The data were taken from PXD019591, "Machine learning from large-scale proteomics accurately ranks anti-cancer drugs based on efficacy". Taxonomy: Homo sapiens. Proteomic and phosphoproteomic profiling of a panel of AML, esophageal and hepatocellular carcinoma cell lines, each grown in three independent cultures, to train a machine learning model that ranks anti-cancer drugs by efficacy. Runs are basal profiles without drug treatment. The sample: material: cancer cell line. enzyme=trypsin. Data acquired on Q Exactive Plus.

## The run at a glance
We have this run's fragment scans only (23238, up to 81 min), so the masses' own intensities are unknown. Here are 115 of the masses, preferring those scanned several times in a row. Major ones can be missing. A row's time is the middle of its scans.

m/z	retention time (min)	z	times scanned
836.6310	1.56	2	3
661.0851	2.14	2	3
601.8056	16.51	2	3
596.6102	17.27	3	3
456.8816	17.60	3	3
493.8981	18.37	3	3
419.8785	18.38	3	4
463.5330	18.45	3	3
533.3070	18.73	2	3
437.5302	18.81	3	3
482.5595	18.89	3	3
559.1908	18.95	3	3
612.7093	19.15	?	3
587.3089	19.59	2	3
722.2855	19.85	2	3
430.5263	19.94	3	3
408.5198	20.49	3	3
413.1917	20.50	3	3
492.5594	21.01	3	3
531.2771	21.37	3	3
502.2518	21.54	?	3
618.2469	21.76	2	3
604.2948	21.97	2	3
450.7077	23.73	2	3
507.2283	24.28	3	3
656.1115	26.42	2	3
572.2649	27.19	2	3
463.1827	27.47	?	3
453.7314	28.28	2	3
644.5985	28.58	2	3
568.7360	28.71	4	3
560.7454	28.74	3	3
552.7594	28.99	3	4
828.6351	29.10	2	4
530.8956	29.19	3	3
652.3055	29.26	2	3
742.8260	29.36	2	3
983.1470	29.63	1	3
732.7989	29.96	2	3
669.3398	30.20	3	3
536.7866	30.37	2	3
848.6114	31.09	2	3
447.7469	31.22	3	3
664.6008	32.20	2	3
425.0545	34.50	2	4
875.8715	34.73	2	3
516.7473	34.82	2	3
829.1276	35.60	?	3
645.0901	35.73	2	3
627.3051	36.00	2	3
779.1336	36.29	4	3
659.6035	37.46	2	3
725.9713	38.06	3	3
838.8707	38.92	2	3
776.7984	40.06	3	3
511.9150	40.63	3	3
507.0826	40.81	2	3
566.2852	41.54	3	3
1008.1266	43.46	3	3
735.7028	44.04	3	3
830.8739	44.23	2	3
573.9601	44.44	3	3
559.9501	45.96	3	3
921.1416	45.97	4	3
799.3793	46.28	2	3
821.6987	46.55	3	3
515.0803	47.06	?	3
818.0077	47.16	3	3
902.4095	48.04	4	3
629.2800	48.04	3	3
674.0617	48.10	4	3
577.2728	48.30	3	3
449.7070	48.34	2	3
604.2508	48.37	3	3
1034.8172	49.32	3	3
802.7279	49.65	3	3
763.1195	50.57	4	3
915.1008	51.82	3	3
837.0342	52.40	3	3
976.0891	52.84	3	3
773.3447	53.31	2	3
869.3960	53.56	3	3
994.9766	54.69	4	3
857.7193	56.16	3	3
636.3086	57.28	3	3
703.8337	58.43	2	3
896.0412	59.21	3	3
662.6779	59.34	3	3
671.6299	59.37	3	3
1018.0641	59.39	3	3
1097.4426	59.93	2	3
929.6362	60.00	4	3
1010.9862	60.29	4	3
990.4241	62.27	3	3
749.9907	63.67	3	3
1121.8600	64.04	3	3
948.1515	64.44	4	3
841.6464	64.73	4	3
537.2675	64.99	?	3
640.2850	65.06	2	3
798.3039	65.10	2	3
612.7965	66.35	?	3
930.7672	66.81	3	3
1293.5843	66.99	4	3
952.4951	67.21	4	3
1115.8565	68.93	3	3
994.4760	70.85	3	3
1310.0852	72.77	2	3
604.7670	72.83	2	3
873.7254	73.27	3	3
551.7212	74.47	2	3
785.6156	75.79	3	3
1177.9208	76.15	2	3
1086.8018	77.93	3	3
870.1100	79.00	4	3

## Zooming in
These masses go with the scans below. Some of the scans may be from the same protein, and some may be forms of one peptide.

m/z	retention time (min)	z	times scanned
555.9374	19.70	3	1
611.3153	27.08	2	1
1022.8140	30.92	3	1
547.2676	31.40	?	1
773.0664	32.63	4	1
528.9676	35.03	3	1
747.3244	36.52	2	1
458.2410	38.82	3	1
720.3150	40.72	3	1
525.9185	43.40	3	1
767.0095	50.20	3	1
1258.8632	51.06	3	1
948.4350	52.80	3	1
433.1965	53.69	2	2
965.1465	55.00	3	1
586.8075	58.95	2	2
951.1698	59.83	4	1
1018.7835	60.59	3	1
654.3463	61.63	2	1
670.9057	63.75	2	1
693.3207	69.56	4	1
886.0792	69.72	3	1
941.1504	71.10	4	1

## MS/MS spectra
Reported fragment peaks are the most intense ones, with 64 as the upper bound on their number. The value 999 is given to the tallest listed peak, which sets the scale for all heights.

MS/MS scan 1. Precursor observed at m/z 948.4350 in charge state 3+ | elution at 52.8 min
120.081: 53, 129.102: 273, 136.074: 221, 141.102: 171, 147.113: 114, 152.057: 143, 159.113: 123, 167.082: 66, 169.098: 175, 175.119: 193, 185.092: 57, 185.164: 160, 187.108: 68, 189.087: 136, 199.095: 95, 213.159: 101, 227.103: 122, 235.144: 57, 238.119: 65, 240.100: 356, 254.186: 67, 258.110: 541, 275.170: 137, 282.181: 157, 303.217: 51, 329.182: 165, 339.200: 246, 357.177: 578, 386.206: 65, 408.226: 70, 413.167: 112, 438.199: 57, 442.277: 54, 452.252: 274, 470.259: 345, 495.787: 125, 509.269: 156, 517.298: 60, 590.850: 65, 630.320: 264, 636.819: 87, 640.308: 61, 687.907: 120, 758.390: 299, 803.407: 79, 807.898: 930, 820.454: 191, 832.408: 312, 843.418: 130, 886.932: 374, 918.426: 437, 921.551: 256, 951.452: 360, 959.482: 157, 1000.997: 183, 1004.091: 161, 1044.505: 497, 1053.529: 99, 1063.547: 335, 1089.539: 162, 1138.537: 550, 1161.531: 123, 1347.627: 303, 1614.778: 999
Annotation: y(1) +K = 147.113; y(2) +Q = 275.170; y(4) +LE = 517.298; y(7) +GEE = 832.408; y(9) +EK = 1089.539; y(11) +EE = 1347.627; y(14) +PAV = 1614.778; y(14) 2+ = 807.898; y(15) 2+ +A = 843.418; y(16) 2+ +S = 886.932; y(17) 2+ +E = 951.452; y(18) 2+ +V = 1000.997; y(19) 2+ +S = 1044.505; y(21) 2+ +GM = 1138.537; b(2) +TS = 189.087; y(1)-H2O = 129.102; y(3)-H2O = 386.206; b(3)-H3PO4 = 258.110; b(4)-H3PO4 = 357.177; b(5)-H3PO4 = 470.259; AP-CO internal = 141.102; SV-CO internal = 159.113; AP internal = 169.098; VL-CO internal = 185.164; SV internal = 187.108; VL internal = 213.159; APAV internal = 339.200
Suggested sequence: TSS(+79.97)VLGMSVESAPAVEEEKGEELEQK, highly likely
Protein: TP53-binding protein 1 (TP53BP1, Q12888)

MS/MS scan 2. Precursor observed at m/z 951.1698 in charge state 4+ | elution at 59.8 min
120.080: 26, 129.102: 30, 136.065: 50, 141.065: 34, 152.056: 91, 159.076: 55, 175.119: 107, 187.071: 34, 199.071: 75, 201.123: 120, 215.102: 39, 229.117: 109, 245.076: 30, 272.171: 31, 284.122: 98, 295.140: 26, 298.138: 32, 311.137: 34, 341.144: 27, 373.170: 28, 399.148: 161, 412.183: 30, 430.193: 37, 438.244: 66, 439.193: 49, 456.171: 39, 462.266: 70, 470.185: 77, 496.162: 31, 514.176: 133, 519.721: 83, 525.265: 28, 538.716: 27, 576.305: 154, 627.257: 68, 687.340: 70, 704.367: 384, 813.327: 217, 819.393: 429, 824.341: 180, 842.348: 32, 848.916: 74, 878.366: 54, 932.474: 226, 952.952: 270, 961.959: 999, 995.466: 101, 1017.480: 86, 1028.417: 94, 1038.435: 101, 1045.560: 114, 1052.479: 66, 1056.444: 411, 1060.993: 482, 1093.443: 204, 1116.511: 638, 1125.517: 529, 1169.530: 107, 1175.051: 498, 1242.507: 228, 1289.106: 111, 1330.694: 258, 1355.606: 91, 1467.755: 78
Annotation: y(1) +R = 175.119; y(4) +SSI = 462.266; y(5) +N = 576.305; y(6) +Q = 704.367; y(7) +D = 819.393; y(8) +L = 932.474; y(9) +L = 1045.560; y(12) +GVE = 1330.694; y(13) +H = 1467.755; y(15) 2+ +ND = 848.916; y(17) 2+ +PE = 961.959; b(2) +AD = 187.071; b(3) +P = 284.122; b(4) +G = 341.144; b(5) +E = 470.185; b(8) +DDL = 813.327; b(11) +GGT = 1028.417; b(13) +VD = 1242.507; b(14) +I = 1355.606; y(6)-NH3 = 687.340; y(17)-H2O 2+ = 952.952; y(18)-H2O 2+ = 1017.480; y(19)-H3PO4 2+ = 1060.993; y(20)-H3PO4 2+ = 1125.517; y(21)-H3PO4 2+ = 1175.051; y(23)-H3PO4 2+ = 1289.106; a(2) = 159.076; TV internal = 201.123; VD internal = 215.102; DL internal = 229.117; ED internal = 245.076; GTVD internal = 373.170; DPGE internal = 399.148; PEND internal = 456.171; PGEDD internal = 514.176; PGEDDL internal = 627.257
Suggested sequence: ADPGEDDLGGTVDIVES(+79.97)EPENDHGVELLDQNSSIR, almost certain
Protein: Zinc finger Y-chromosomal protein (ZFY, P08048) (or a close relative)

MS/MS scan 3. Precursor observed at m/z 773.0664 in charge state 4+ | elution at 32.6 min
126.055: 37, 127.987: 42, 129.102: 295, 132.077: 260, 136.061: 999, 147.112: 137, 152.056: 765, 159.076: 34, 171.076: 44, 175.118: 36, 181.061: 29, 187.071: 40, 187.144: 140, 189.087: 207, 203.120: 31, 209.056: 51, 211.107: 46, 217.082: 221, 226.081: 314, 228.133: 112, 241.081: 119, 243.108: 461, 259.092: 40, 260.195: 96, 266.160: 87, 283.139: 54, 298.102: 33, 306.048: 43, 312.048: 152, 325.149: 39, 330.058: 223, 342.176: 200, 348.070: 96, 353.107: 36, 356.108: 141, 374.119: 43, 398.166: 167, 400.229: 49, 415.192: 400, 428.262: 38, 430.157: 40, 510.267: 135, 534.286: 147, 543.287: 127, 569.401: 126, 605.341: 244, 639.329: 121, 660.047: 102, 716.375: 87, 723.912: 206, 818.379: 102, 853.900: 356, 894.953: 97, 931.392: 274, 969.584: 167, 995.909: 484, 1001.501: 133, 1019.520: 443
Annotation: y(4) = 415.192; y(5) +K = 543.287; y(9) = 1019.520; y(9) 2+ = 510.267; y(14) 2+ = 818.379; y(15) 2+ +A = 853.900; b(2) +NQ = 243.108; b(3) +V = 342.176; y(4)-NH3 = 398.166; y(9)-H2O = 1001.501; b(2)-NH3 = 226.081; b(3)-NH3 = 325.149; PGQ internal = 283.139; EED-H2O internal = 356.108; EED internal = 374.119; PEIHK internal = 605.341
Suggested sequence: NQVEEDAEDS(+79.97)GEADDEEKPEIHKPGQN, highly likely
Protein: WD repeat and HMG-box DNA-binding protein 1 (WDHD1, O75717)

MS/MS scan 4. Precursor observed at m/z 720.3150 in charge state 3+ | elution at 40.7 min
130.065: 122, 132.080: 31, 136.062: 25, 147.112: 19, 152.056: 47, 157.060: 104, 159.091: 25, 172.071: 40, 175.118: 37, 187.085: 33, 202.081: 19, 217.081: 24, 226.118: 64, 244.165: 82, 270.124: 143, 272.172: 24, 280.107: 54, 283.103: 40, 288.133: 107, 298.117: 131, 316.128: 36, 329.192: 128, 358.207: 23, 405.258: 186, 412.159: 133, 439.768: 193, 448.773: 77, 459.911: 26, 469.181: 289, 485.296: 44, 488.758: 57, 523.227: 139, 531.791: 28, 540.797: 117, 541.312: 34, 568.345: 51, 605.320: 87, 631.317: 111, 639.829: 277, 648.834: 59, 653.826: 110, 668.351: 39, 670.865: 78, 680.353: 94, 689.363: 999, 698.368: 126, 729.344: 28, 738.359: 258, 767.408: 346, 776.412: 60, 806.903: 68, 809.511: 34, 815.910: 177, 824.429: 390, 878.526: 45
Annotation: y(1) +R = 175.118; y(3) +PG = 329.192; y(4) +R = 485.296; y(7) +PVK = 809.511; y(7) 2+ = 405.258; y(8) 2+ +S(+79.97) = 488.758; b(2) +EW = 316.128; y(8)-H3PO4 = 878.526; y(8)-H3PO4 2+ = 439.768; y(10)-H3PO4 2+ = 540.797; y(11)-H3PO4 2+ = 605.320; y(13)-H3PO4 2+ = 738.359; b(2)-H2O = 298.117; b(3)-H2O = 412.159; b(4)-H2O = 469.181; a(2) = 288.133; W immonium = 159.091
Suggested sequence: EWNGVVS(+79.97)ESDS(+79.97)PVKRPGR, almost certain
Protein: DNA ligase 1 (LIG1, P18858)

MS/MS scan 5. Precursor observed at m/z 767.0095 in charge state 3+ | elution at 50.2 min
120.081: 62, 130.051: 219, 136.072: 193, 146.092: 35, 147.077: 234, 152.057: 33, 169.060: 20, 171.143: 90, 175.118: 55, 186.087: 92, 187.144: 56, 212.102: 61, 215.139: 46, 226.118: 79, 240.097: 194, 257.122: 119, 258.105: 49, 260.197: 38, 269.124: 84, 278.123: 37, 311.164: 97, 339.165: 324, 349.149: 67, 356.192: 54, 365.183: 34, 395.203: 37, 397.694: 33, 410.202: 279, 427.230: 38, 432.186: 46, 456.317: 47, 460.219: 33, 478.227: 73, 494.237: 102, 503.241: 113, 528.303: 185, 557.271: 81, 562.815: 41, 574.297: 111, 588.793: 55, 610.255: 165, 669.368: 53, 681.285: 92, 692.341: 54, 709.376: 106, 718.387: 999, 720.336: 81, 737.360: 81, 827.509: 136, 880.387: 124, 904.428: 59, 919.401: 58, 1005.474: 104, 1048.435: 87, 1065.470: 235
Annotation: y(1) +Q = 147.077; b(2) +QQ = 257.122; b(3) +V = 356.192; b(4) +A = 427.230; b(5) +F = 574.297; b(6) +Y = 737.360; y(1)-NH3 = 130.051; y(2)-H2O = 258.105; y(5)-H3PO4 = 610.255; y(8)-H3PO4 = 880.387; y(10)-H3PO4 = 1065.470; b(2)-NH3 = 240.097; b(3)-NH3 = 339.165; b(4)-NH3 = 410.202; b(5)-NH3 = 557.271; b(6)-NH3 = 720.336; b(8)-H2O = 904.428; b(9)-H2O = 1005.474; GQ internal = 186.087; TL-CO internal = 187.144; TL internal = 215.139; YGQ internal = 349.149; F immonium = 120.081
Suggested sequence: QQVAFYGQTLGQAQAHS(+79.97)QEQ, almost certain
Protein: Far upstream element-binding protein 3 (FUBP3, Q96I24)

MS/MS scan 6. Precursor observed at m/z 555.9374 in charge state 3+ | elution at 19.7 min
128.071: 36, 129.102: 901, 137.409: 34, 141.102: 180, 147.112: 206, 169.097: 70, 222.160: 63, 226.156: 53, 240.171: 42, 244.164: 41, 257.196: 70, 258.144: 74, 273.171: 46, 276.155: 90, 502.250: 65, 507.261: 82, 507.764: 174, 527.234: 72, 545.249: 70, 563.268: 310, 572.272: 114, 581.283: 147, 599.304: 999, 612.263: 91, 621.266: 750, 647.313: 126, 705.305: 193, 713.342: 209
Annotation: y(1) +K = 147.112; y(2) +E = 276.155; y(4) +PE = 502.250; y(5) +P = 599.304; y(11) 2+ = 621.266; y(13) 2+ +PA = 705.305; b(2) +KK = 257.196; b(2) 2+ = 129.102; y(2)-H2O = 258.144; y(11)-H3PO4 2+ = 572.272; y(11)-H2O 2+ = 612.263; b(2)-NH3 = 240.171; PA-CO internal = 141.102; PA internal = 169.097; KP internal = 226.156
Suggested sequence: KKPAPGPHSS(+79.97)PPEEK, more likely than not / KKPAPGPHS(+79.97)SPPEEK, less likely
Too few site-determining ions to place the modification firmly.
Protein: Paired amphipathic helix protein Sin3b (SIN3B, O75182)

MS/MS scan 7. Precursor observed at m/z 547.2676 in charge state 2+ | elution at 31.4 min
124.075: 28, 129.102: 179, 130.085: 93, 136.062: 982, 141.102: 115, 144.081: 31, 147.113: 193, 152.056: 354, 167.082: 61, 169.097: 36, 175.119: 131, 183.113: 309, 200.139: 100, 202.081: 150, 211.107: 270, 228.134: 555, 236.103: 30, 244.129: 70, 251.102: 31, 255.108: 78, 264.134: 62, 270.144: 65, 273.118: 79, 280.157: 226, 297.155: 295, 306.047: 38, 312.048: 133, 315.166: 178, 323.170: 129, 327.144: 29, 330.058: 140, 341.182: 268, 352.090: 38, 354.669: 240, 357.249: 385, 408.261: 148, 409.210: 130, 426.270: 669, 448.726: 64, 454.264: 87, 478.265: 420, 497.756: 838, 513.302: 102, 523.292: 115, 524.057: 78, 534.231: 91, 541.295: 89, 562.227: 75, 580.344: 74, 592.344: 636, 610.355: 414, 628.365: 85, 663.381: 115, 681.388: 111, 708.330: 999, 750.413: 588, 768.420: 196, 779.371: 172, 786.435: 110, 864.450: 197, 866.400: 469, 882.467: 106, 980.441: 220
Annotation: y(1) +K = 147.113; y(3) +PI = 357.249; y(6) +PSS(+79.97) = 708.330; y(6) 2+ = 354.669; y(7) +A = 779.371; y(8) +S = 866.400; y(9) +N = 980.441; b(2) +IN = 228.134; b(3) +S = 315.166; y(1)-H2O = 129.102; y(1)-NH3 = 130.085; y(4)-H3PO4 = 426.270; y(5)-H3PO4 = 513.302; y(6)-H3PO4 = 610.355; y(7)-H3PO4 = 681.388; y(8)-H3PO4 = 768.420; y(9)-H3PO4 = 882.467; b(2)-NH3 = 211.107; b(3)-H2O = 297.155; a(2) = 200.139; AP-CO internal = 141.102; AP internal = 169.097; NS internal = 202.081; NSA-H2O internal = 255.108; NSA internal = 273.118; PSS(+79.97) internal = 352.090; PSS(+79.97)PI internal = 562.227
Suggested sequence: INSAPSS(+79.97)PIK, highly likely
Protein: Transcription factor E2F8 (E2F8, A0AVK6)

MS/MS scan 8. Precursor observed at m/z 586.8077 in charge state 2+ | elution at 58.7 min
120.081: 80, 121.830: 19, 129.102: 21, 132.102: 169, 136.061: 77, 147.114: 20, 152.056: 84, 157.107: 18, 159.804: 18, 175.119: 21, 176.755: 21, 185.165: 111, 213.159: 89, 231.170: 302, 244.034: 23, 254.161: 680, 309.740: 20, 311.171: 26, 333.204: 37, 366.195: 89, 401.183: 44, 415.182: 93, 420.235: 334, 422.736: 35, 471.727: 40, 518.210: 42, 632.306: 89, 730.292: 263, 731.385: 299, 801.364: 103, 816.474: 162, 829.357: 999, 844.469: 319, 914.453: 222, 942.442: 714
Annotation: y(1) +L = 132.102; y(2) +V = 231.170; b(2) +RP = 254.161; b(4) +PS(+79.97) = 518.210; b(6) +PD = 730.292; b(7) +V = 829.357; b(7) 2+ = 415.182; b(8) +I = 942.442; b(8) 2+ = 471.727; y(2)-H2O = 213.159; b(3)-H2O = 333.204; b(4)-H3PO4 = 420.235; b(6)-H3PO4 = 632.306; b(7)-H3PO4 = 731.385; b(7)-H3PO4 2+ = 366.195; b(8)-H3PO4 = 844.469; b(8)-H3PO4 2+ = 422.736; a(7) = 801.364; a(8) = 914.453
Suggested sequence: RPPS(+79.97)PDVIVL, almost certain
Protein: Transcriptional repressor p66-alpha (GATAD2A, Q86YP4)

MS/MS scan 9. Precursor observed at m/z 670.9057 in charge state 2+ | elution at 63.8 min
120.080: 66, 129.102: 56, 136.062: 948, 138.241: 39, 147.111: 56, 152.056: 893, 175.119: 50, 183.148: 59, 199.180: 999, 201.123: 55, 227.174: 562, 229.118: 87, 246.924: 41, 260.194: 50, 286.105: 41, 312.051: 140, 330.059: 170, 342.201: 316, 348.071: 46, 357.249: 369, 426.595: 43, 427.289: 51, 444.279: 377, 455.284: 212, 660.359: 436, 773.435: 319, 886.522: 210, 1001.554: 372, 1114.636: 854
Annotation: y(1) +K = 147.111; y(2) +I = 260.194; y(3) +P = 357.249; y(4) +S = 444.279; y(6) +SE = 660.359; y(7) +I = 773.435; y(8) +L = 886.522; y(9) +D = 1001.554; y(10) +L = 1114.636; b(2) +II = 227.174; b(4) +LD = 455.284; y(1)-H2O = 129.102; a(2) = 199.180; a(4) = 427.289; IS internal = 201.123; LD internal = 229.118; ILD internal = 342.201
Suggested sequence: IILDLISESPIK, almost certain
Protein: Heterogeneous nuclear ribonucleoprotein K (HNRNPK, P61978)

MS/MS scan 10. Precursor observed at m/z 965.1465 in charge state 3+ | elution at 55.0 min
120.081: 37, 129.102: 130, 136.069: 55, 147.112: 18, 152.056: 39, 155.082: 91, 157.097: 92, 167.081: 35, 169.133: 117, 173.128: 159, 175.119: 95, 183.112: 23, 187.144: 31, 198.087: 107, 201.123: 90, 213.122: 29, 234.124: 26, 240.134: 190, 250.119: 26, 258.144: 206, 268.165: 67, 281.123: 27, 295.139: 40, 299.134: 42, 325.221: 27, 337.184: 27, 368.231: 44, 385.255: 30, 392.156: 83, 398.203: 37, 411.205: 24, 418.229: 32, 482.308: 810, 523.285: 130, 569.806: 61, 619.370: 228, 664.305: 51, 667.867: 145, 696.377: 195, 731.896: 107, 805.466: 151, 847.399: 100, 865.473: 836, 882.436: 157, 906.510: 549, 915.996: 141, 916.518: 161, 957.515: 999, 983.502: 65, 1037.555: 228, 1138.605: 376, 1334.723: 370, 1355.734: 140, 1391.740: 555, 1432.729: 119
Annotation: y(1) +R = 175.119; y(3) +PI = 385.255; y(4) +P = 482.308; y(5) +H = 619.370; y(7) +SV = 805.466; y(8) +T = 906.510; y(9) +M = 1037.555; y(10) +T = 1138.605; y(10) 2+ = 569.806; y(12) +PV = 1334.723; y(12) 2+ = 667.867; y(13) +G = 1391.740; y(13) 2+ = 696.377; y(14) 2+ +A = 731.896; y(17) 2+ +PGL = 865.473; y(19) 2+ +PS = 957.515; b(2) +TV = 201.123; y(3)-NH3 = 368.231; b(2)-H2O = 183.112; b(4)-H3PO4 = 398.203; b(9)-H3PO4 = 882.436; a(2) = 173.128; PG internal = 155.082; PGL internal = 268.165; PNS-H2O internal = 281.123; PNS internal = 299.134; PSPGLA internal = 523.285
Suggested sequence: TVQS(+79.97)PNSSVPSPGLAGPVTMTSVHPPIR, more likely than not / TVQSPNSS(+79.97)VPSPGLAGPVTMTSVHPPIR, less likely / TVQSPNS(+79.97)SVPSPGLAGPVTMTSVHPPIR, less likely
Too few site-determining ions to place the modification firmly.
Protein: Transcription intermediary factor 1-alpha (TRIM24, O15164)

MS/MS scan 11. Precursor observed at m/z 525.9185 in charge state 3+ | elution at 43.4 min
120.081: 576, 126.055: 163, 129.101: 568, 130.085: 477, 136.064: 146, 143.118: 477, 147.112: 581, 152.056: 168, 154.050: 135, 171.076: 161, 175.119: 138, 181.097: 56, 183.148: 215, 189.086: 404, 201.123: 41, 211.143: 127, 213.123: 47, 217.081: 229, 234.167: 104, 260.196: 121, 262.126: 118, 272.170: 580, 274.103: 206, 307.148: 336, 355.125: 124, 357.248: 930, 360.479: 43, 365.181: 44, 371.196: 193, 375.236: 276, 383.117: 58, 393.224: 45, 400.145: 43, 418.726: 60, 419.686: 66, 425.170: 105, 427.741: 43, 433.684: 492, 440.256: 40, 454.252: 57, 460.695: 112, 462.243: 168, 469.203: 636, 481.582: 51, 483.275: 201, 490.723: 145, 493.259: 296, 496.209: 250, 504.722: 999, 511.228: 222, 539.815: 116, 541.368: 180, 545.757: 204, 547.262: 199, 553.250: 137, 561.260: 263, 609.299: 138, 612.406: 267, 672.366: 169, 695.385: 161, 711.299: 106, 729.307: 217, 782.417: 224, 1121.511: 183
Annotation: y(1) +K = 147.112; y(2) +L = 260.196; y(3) +P = 357.248; y(5) +AI = 541.368; y(6) +A = 612.406; y(7) 2+ +H = 375.236; y(9) 2+ +SE = 483.275; y(10) 2+ +L = 539.815; y(1)-H2O = 129.101; y(1)-NH3 = 130.085; b(4)-H3PO4 = 400.145; b(7)-H3PO4 = 729.307; b(8)-H3PO4 2+ = 433.684; b(9)-H3PO4 2+ = 469.203; b(10)-H3PO4 2+ = 504.722; b(11)-H3PO4 = 1121.511; b(11)-H3PO4 2+ = 561.260; prec-H3PO4 3+ = 493.259; IP-CO internal = 183.148; DT-CO internal = 189.086; LS internal = 201.123; IP internal = 211.143; DT internal = 217.081; HAAI internal = 393.224
Suggested sequence: S(+79.97)DTNLSEHAAIPLK, highly likely / SDT(+79.97)NLSEHAAIPLK, less likely
Too few site-determining ions to place the modification firmly.
Protein: Dedicator of cytokinesis protein 2 (DOCK2, Q92608)

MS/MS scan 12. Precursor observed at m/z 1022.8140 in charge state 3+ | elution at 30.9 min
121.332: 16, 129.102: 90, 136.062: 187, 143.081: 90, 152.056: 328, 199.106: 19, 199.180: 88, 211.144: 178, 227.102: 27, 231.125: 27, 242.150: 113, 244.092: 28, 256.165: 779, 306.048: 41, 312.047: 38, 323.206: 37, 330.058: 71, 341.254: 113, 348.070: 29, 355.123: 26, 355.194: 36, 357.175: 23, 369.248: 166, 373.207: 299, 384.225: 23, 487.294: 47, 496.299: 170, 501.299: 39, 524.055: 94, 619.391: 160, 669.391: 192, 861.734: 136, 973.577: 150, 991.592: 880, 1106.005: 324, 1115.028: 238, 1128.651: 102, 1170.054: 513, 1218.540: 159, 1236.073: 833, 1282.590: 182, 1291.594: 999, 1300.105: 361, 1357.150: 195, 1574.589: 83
Annotation: y(3) +PEK = 373.207; y(4) +K = 501.299; y(6) +PA = 669.391; y(9) +PPK = 991.592; y(9) 2+ = 496.299; y(10) +H = 1128.651; b(2) +AA = 143.081; b(3) +L = 256.165; b(4) +I = 369.248; y(1)-H2O = 129.102; y(3)-H2O = 355.194; y(4)-H2O 2+ = 242.150; y(9)-H2O = 973.577; y(9)-H2O 2+ = 487.294; y(19)-H3PO4 2+ = 1115.028; y(23)-H3PO4 2+ = 1357.150; a(4) = 341.254; PE-CO internal = 199.106; PE internal = 227.102; QD internal = 244.092; PPK internal = 323.206; IQD internal = 357.175; PPKPAK internal = 619.391
Suggested sequence: AALIQDQS(+79.97)EEEEEEEKHPPKPAKPEK, highly likely
Protein: ATP-binding cassette sub-family F member 1 (ABCF1, Q8NE71)

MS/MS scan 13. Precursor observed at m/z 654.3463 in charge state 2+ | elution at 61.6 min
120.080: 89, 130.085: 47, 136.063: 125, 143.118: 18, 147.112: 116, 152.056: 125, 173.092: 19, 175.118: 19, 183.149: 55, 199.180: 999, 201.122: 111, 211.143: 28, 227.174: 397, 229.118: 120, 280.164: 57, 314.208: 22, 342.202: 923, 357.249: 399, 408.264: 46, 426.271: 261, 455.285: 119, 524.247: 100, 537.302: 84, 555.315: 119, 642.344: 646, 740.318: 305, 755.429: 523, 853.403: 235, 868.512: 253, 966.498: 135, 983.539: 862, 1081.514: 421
Compared with scan 9, the neutral mass is about 33.12 Da lighter. Recurring here: scan 9's b(2), y(1) and y(3). Shifted by that mass: scan 9's y(7) to 740.318 (y(6) here), y(8) to 853.403 (y(7) here), y(10) to 1081.514 (y(9) here).
Annotation: y(1) +K = 147.112; y(3) +PI = 357.249; y(4) +S(+79.97) = 524.247; y(6) +SE = 740.318; y(7) +I = 853.403; y(9) +DL = 1081.514; b(2) +IL = 227.174; b(3) +D = 342.202; b(4) +L = 455.285; y(1)-NH3 = 130.085; y(4)-H3PO4 = 426.271; y(5)-H3PO4 = 555.315; y(6)-H3PO4 = 642.344; y(7)-H3PO4 = 755.429; y(8)-H3PO4 = 868.512; y(9)-H3PO4 = 983.539; a(2) = 199.180; a(3) = 314.208; PI-CO internal = 183.149; IS internal = 201.122; PI internal = 211.143; LD internal = 229.118
Suggested sequence: ILDLISES(+79.97)PIK, almost certain
Protein: Heterogeneous nuclear ribonucleoprotein K (HNRNPK, P61978)

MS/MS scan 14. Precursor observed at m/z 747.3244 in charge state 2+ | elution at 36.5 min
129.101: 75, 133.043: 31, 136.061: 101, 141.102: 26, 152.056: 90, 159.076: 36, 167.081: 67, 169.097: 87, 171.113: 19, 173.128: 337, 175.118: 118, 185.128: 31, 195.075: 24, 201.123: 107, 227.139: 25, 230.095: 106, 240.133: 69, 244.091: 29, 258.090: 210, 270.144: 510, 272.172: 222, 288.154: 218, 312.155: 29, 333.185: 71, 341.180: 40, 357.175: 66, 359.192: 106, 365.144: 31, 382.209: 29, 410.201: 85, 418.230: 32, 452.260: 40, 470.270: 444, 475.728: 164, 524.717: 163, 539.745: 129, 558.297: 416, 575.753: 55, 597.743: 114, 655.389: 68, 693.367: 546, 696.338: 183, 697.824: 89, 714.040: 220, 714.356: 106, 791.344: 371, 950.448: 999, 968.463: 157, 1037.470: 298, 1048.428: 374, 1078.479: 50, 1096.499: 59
Annotation: y(1) +R = 175.118; y(2) +P = 272.172; y(4) +PT = 470.270; y(7) +PGS(+79.97) = 791.344; y(9) +PC(+57.02) = 1048.428; y(9) 2+ = 524.717; b(3) +SSL = 288.154; b(4) +A = 359.192; y(4)-H2O = 452.260; y(7)-H3PO4 = 693.367; y(9)-H3PO4 = 950.448; y(9)-H3PO4 2+ = 475.728; b(3)-H2O = 270.144; b(4)-H2O = 341.180; AS internal = 159.076; SL-CO internal = 173.128; LA internal = 185.128; SL internal = 201.123; PC(+57.02)-CO internal = 230.095; PC(+57.02) internal = 258.090; C(cam) immonium = 133.043
Suggested sequence: SSLASPC(+57.02)PGS(+79.97)PTPR, highly likely
Protein: Serine/threonine-protein kinase haspin (HASPIN, Q8TF76)

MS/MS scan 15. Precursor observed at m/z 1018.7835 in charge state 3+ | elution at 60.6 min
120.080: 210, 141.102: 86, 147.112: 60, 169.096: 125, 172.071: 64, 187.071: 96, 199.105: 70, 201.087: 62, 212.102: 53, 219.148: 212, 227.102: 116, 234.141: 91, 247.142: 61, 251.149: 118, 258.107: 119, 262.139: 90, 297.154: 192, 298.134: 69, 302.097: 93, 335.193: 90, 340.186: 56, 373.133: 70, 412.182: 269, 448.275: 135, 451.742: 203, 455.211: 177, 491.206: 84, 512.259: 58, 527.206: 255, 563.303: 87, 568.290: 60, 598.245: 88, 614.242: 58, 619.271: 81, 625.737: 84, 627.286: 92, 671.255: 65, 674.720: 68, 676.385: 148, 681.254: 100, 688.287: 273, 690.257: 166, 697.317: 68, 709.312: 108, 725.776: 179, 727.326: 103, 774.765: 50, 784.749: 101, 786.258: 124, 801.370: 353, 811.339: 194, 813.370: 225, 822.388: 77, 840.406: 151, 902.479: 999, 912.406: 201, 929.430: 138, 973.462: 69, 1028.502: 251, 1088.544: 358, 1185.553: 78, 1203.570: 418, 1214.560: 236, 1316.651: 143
Annotation: y(1) +K = 147.112; y(2) +D = 262.139; y(4) +ND = 491.206; y(5) +Q = 619.271; y(6) +S(+79.97) = 786.258; b(2) +FV = 247.142; b(9) = 973.462; y(6)-H3PO4 = 688.287; y(7)-H3PO4 = 801.370; y(8)-H3PO4 = 929.430; y(9)-H3PO4 = 1028.502; y(11)-H3PO4 = 1214.560; y(15)-H3PO4 2+ = 813.370; a(2) = 219.148; PAQ internal = 297.154; DGE internal = 302.097; PAEN internal = 412.182; PAEND internal = 527.206; PAQDGE internal = 598.245; PAENDS internal = 614.242; F immonium = 120.080
Suggested sequence: FVPAENDSILMNPAQDGEVQLS(+79.97)QNDDK, highly likely
Protein: TP53-binding protein 1 (TP53BP1, Q12888)

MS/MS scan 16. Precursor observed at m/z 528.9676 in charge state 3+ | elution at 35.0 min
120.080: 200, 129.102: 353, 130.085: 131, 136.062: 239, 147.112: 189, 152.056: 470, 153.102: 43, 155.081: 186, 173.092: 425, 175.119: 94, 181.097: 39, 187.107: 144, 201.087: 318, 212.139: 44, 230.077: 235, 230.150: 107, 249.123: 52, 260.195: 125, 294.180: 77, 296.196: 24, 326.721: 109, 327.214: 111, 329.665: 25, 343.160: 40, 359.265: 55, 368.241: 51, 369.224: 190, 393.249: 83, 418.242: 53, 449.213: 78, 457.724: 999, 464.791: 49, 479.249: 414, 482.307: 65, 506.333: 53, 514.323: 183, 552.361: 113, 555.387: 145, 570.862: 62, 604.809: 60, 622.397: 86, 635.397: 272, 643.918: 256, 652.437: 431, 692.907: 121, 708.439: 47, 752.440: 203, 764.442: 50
Annotation: y(1) +K = 147.112; y(2) +I = 260.195; y(3) +V = 359.265; y(5) +PV = 555.387; y(6) +P = 652.437; y(6) 2+ = 326.721; y(12) 2+ = 692.907; b(2) +AE = 201.087; b(7) = 752.440; y(1)-H2O = 129.102; y(1)-NH3 = 130.085; y(7)-H3PO4 2+ = 368.241; y(12)-H3PO4 2+ = 643.918; y(13)-H3PO4 2+ = 708.439; b(8)-H3PO4 2+ = 418.242; b(11)-H2O 2+ = 604.809; a(2) = 173.092; PPV internal = 294.180; PVV internal = 296.196; AVR internal = 327.214; PPVV internal = 393.249; PPVVI internal = 506.333
Suggested sequence: AEAVRPKT(+79.97)PPVVIK, almost certain
Protein: Synapse-associated protein 1 (SYAP1, Q96A49)

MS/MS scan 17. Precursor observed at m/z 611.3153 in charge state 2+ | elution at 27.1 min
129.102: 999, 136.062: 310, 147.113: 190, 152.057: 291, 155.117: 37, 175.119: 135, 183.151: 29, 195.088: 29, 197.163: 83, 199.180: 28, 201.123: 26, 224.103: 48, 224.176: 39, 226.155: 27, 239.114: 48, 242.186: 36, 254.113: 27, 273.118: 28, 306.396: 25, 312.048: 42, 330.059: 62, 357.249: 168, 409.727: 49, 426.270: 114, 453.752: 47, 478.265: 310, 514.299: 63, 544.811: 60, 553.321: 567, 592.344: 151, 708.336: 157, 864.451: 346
Against scan 7, the neutral mass is about 128.10 Da heavier. Shared peaks include scan 7's y(1), y(3) and y(6).
Annotation: y(1) +K = 147.113; y(3) +PI = 357.249; y(6) +PSS(+79.97) = 708.336; b(2) +KI = 242.186; b(5) +NSA = 514.299; y(1)-H2O = 129.102; y(4)-H3PO4 = 426.270; b(2)-H2O = 224.176; b(9)-H3PO4 = 864.451; NSA internal = 273.118
Suggested sequence: KINSAPSS(+79.97)PIK, highly likely
Protein: Transcription factor E2F8 (E2F8, A0AVK6)

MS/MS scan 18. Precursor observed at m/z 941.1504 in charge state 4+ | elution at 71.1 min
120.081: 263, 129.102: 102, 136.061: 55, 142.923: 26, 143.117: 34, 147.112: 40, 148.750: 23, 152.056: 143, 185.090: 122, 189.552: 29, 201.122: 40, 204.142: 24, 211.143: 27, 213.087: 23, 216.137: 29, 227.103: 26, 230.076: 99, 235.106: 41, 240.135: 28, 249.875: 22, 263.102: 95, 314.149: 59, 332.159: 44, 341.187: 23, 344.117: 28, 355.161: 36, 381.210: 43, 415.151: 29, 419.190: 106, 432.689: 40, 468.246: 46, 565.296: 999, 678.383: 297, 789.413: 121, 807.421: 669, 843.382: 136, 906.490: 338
Annotation: y(1) +K = 147.112; y(3) +FS = 381.210; y(4) +S = 468.246; y(5) +P = 565.296; y(6) +I = 678.383; y(7) +E = 807.421; y(8) +V = 906.490; b(7) 2+ = 432.689; y(1)-H2O = 129.102; y(7)-H2O = 789.413; a(2) = 201.122; PS internal = 185.090; IP internal = 211.143; ND internal = 230.076; SF internal = 235.106; FD internal = 263.102; PSF-H2O internal = 314.149; PSF internal = 332.159; NDN internal = 344.117; PSFS internal = 419.190; F immonium = 120.081
Suggested sequence: VEKDYNDLFDGDDMS(+79.97)NAGDFLNDNAVEIPSFSK, highly likely
Protein: WD repeat and HMG-box DNA-binding protein 1 (WDHD1, O75717)

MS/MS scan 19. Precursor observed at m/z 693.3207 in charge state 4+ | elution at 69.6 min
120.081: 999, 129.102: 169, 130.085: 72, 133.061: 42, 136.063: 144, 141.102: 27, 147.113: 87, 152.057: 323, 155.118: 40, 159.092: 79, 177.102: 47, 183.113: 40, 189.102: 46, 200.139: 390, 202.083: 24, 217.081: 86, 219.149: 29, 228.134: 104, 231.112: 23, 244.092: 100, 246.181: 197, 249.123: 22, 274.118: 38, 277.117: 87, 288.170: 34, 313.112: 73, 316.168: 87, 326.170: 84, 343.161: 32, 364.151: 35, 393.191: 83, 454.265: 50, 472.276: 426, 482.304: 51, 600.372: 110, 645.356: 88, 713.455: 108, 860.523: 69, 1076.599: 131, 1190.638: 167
Annotation: y(1) +K = 147.113; y(2) +V = 246.181; y(4) +PE = 472.276; y(5) +K = 600.372; y(6) +L = 713.455; y(7) +F = 860.523; y(9) +SE = 1076.599; y(10) +N = 1190.638; y(11) 2+ +V = 645.356; b(2) +NI = 228.134; b(3) +D = 343.161; y(1)-H2O = 129.102; y(1)-NH3 = 130.085; y(4)-H2O = 454.265; a(2) = 200.139; NS internal = 202.083; SE internal = 217.081; DQ internal = 244.092; EF-CO internal = 249.123; EF internal = 277.117; PEV internal = 326.170; SEF internal = 364.151; F immonium = 120.081
Suggested sequence: NIDQS(+79.97)EFEGFSFVNSEFLKPEVK, about even / NIDQSEFEGFS(+79.97)FVNSEFLKPEVK, about even
Too few site-determining ions to place the modification firmly.
Protein: Isoform Beta-II of Protein kinase C beta type (PRKCB, P05771-2)

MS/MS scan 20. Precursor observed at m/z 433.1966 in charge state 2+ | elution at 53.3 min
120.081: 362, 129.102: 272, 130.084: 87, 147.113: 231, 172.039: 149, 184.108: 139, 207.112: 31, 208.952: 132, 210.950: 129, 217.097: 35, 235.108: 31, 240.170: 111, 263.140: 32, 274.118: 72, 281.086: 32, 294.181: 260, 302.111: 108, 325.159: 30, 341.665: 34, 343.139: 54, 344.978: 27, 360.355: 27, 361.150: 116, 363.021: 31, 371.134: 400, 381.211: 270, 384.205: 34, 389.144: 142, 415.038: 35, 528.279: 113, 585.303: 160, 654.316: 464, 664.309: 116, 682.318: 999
Annotation: y(1) +K = 147.113; y(2) +F = 294.181; y(3) +S = 381.211; y(4) +F = 528.279; y(5) +G = 585.303; b(2) +LS(+79.97) = 281.086; y(1)-H2O = 129.102; y(1)-NH3 = 130.084; y(6)-H3PO4 = 654.316; prec-H3PO4 2+ = 384.205; F immonium = 120.081
Suggested sequence: LS(+79.97)GFSFK, almost certain
Protein: Myristoylated alanine-rich C-kinase substrate (MARCKS, P29966)

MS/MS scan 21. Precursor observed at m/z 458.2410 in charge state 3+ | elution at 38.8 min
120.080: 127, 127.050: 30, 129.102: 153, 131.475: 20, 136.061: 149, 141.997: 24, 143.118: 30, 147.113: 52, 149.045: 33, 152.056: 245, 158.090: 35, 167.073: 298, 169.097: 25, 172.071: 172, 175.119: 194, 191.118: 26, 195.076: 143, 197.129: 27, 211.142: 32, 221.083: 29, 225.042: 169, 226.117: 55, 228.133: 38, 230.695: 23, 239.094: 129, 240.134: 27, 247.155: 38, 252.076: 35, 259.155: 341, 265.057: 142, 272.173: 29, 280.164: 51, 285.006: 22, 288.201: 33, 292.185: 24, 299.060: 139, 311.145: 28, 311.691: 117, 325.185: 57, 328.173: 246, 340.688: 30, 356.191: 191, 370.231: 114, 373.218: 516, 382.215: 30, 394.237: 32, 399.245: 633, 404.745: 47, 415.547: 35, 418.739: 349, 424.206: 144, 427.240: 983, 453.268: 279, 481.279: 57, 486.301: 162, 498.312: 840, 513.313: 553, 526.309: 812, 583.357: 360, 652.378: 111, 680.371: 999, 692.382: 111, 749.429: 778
Annotation: y(1) +R = 175.119; y(3) +PT = 373.218; y(4) +L = 486.301; y(5) +P = 583.357; y(5) 2+ = 292.185; y(7) 2+ +PS(+79.97) = 424.206; b(3) +RGN = 328.173; b(4) +V = 427.240; b(5) +V = 526.309; y(1)-NH3 = 158.090; y(3)-NH3 = 356.191; y(6)-H3PO4 = 652.378; y(7)-H3PO4 = 749.429; b(3)-NH3 = 311.145; b(7)-H3PO4 = 692.382; a(4) = 399.245; a(5) = 498.312
Suggested sequence: RGNVVPS(+79.97)PLPTR, almost certain
Protein: Calcium-regulated heat-stable protein 1 (CARHSP1, Q9Y2V2)

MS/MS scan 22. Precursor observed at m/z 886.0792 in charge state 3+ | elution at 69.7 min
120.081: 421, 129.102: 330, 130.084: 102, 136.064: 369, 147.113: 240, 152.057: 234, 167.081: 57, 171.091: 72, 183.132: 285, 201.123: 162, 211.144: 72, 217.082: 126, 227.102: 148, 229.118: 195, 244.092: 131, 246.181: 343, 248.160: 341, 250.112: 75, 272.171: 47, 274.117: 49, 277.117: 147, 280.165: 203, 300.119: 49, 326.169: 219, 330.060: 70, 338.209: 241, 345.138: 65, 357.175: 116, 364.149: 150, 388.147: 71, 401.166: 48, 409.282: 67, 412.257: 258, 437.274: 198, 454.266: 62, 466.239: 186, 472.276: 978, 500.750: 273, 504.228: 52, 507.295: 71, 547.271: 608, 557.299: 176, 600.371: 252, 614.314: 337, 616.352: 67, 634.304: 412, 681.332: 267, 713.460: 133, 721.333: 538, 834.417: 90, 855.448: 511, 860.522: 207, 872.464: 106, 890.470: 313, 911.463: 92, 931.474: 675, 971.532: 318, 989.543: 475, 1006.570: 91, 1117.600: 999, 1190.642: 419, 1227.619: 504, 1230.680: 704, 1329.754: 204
Annotation: y(1) +K = 147.113; y(2) +V = 246.181; y(4) +PE = 472.276; y(5) +K = 600.371; y(6) +L = 713.460; y(7) +F = 860.522; y(10) +NSE = 1190.642; b(2) +ID = 229.118; b(3) +Q = 357.175; y(1)-H2O = 129.102; y(1)-NH3 = 130.084; y(4)-H2O = 454.266; y(15)-H3PO4 2+ = 855.448; a(2) = 201.123; PEV internal = 326.169; QSE internal = 345.138; SEF internal = 364.149; F immonium = 120.081
Suggested sequence: IDQSEFEGFS(+79.97)FVNSEFLKPEVK, highly likely
Protein: Isoform Beta-II of Protein kinase C beta type (PRKCB, P05771-2)

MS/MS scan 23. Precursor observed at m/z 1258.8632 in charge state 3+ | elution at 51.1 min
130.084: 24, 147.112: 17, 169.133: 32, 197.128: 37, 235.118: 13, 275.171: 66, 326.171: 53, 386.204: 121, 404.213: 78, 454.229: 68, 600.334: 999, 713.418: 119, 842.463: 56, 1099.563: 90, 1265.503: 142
Annotation: y(1) +K = 147.112; y(2) +Q = 275.171; y(3) +E = 404.213; y(5) +PV = 600.334; y(6) +I = 713.418; y(7) +E = 842.463; y(9) +EQ = 1099.563; b(11) = 1265.503; y(1)-NH3 = 130.084; y(3)-H2O = 386.204; PV-CO internal = 169.133; PV internal = 197.128; PH internal = 235.118; PVE internal = 326.171; PVEQ internal = 454.229
Suggested sequence: NGFPHPEPDC(+57.02)NPSEAASEESNS(+79.97)EIEQEIPVEQK, less likely / NGFPHPEPDC(+57.02)NPSEAASEES(+79.97)NSEIEQEIPVEQK, less likely / NGFPHPEPDC(+57.02)NPSEAAS(+79.97)EESNSEIEQEIPVEQK, less likely / NGFPHPEPDC(+57.02)NPS(+79.97)EAASEESNSEIEQEIPVEQK, less likely
Too few site-determining ions to place the modification firmly.
Protein: Nucleolar RNA helicase 2 (DDX21, Q9NR30)

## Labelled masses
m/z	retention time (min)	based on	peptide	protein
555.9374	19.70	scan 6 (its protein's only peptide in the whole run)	KKPAPGPHSS(+79.97)PPEEK (site uncertain)	SIN3B (rests on one peptide)
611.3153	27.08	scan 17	KINSAPSS(+79.97)PIK	E2F8
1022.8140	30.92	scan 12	AALIQDQS(+79.97)EEEEEEEKHPPKPAKPEK	ABCF1
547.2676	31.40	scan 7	INSAPSS(+79.97)PIK	E2F8
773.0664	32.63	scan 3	NQVEEDAEDS(+79.97)GEADDEEKPEIHKPGQN	WDHD1
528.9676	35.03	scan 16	AEAVRPKT(+79.97)PPVVIK	SYAP1
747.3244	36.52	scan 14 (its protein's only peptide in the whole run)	SSLASPC(+57.02)PGS(+79.97)PTPR	HASPIN (rests on one peptide)
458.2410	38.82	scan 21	RGNVVPS(+79.97)PLPTR	CARHSP1
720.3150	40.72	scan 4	EWNGVVS(+79.97)ESDS(+79.97)PVKRPGR	LIG1
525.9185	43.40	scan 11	S(+79.97)DTNLSEHAAIPLK (site uncertain)	DOCK2
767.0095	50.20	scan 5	QQVAFYGQTLGQAQAHS(+79.97)QEQ	FUBP3
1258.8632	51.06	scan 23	NGFPHPEPDC(+57.02)NPSEAASEESNS(+79.97)EIEQEIPVEQK (site uncertain)	DDX21
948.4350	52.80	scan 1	TSS(+79.97)VLGMSVESAPAVEEEKGEELEQK	TP53BP1
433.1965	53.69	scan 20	LS(+79.97)GFSFK	MARCKS
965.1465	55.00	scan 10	TVQS(+79.97)PNSSVPSPGLAGPVTMTSVHPPIR (site uncertain)	TRIM24
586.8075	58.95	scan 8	RPPS(+79.97)PDVIVL	GATAD2A
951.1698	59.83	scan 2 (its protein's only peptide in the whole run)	ADPGEDDLGGTVDIVES(+79.97)EPENDHGVELLDQNSSIR	ZFY (or a close relative) (rests on one peptide)
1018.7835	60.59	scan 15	FVPAENDSILMNPAQDGEVQLS(+79.97)QNDDK	TP53BP1
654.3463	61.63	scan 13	ILDLISES(+79.97)PIK	HNRNPK
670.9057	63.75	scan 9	IILDLISESPIK	HNRNPK
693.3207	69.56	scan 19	NIDQS(+79.97)EFEGFSFVNSEFLKPEVK (site uncertain)	PRKCB
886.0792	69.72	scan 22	IDQSEFEGFS(+79.97)FVNSEFLKPEVK	PRKCB
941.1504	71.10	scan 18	VEKDYNDLFDGDDMS(+79.97)NAGDFLNDNAVEIPSFSK	WDHD1

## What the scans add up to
- Scans 1 and 15: 2 peptides of TP53-binding protein 1 (TP53BP1, Q12888). These scans cover residues 117-142 and 559-585 of its 1972 residues.
- Scans 3 and 18: 2 peptides of WD repeat and HMG-box DNA-binding protein 1 (WDHD1, O75717). These scans cover residues 319-351 and 859-885 of its 1129 residues.
- Scans 7 and 17: 2 peptides of Transcription factor E2F8 (E2F8, A0AVK6). These scans cover residues 410-420 of its 867 residues.
- Scans 9 and 13: 2 peptides of Heterogeneous nuclear ribonucleoprotein K (HNRNPK, P61978). These scans cover residues 208-219 of its 463 residues.
- Scans 19 and 22: 2 peptides of Isoform Beta-II of Protein kinase C beta type (PRKCB, P05771-2). These scans cover residues 650-672 of its 673 residues.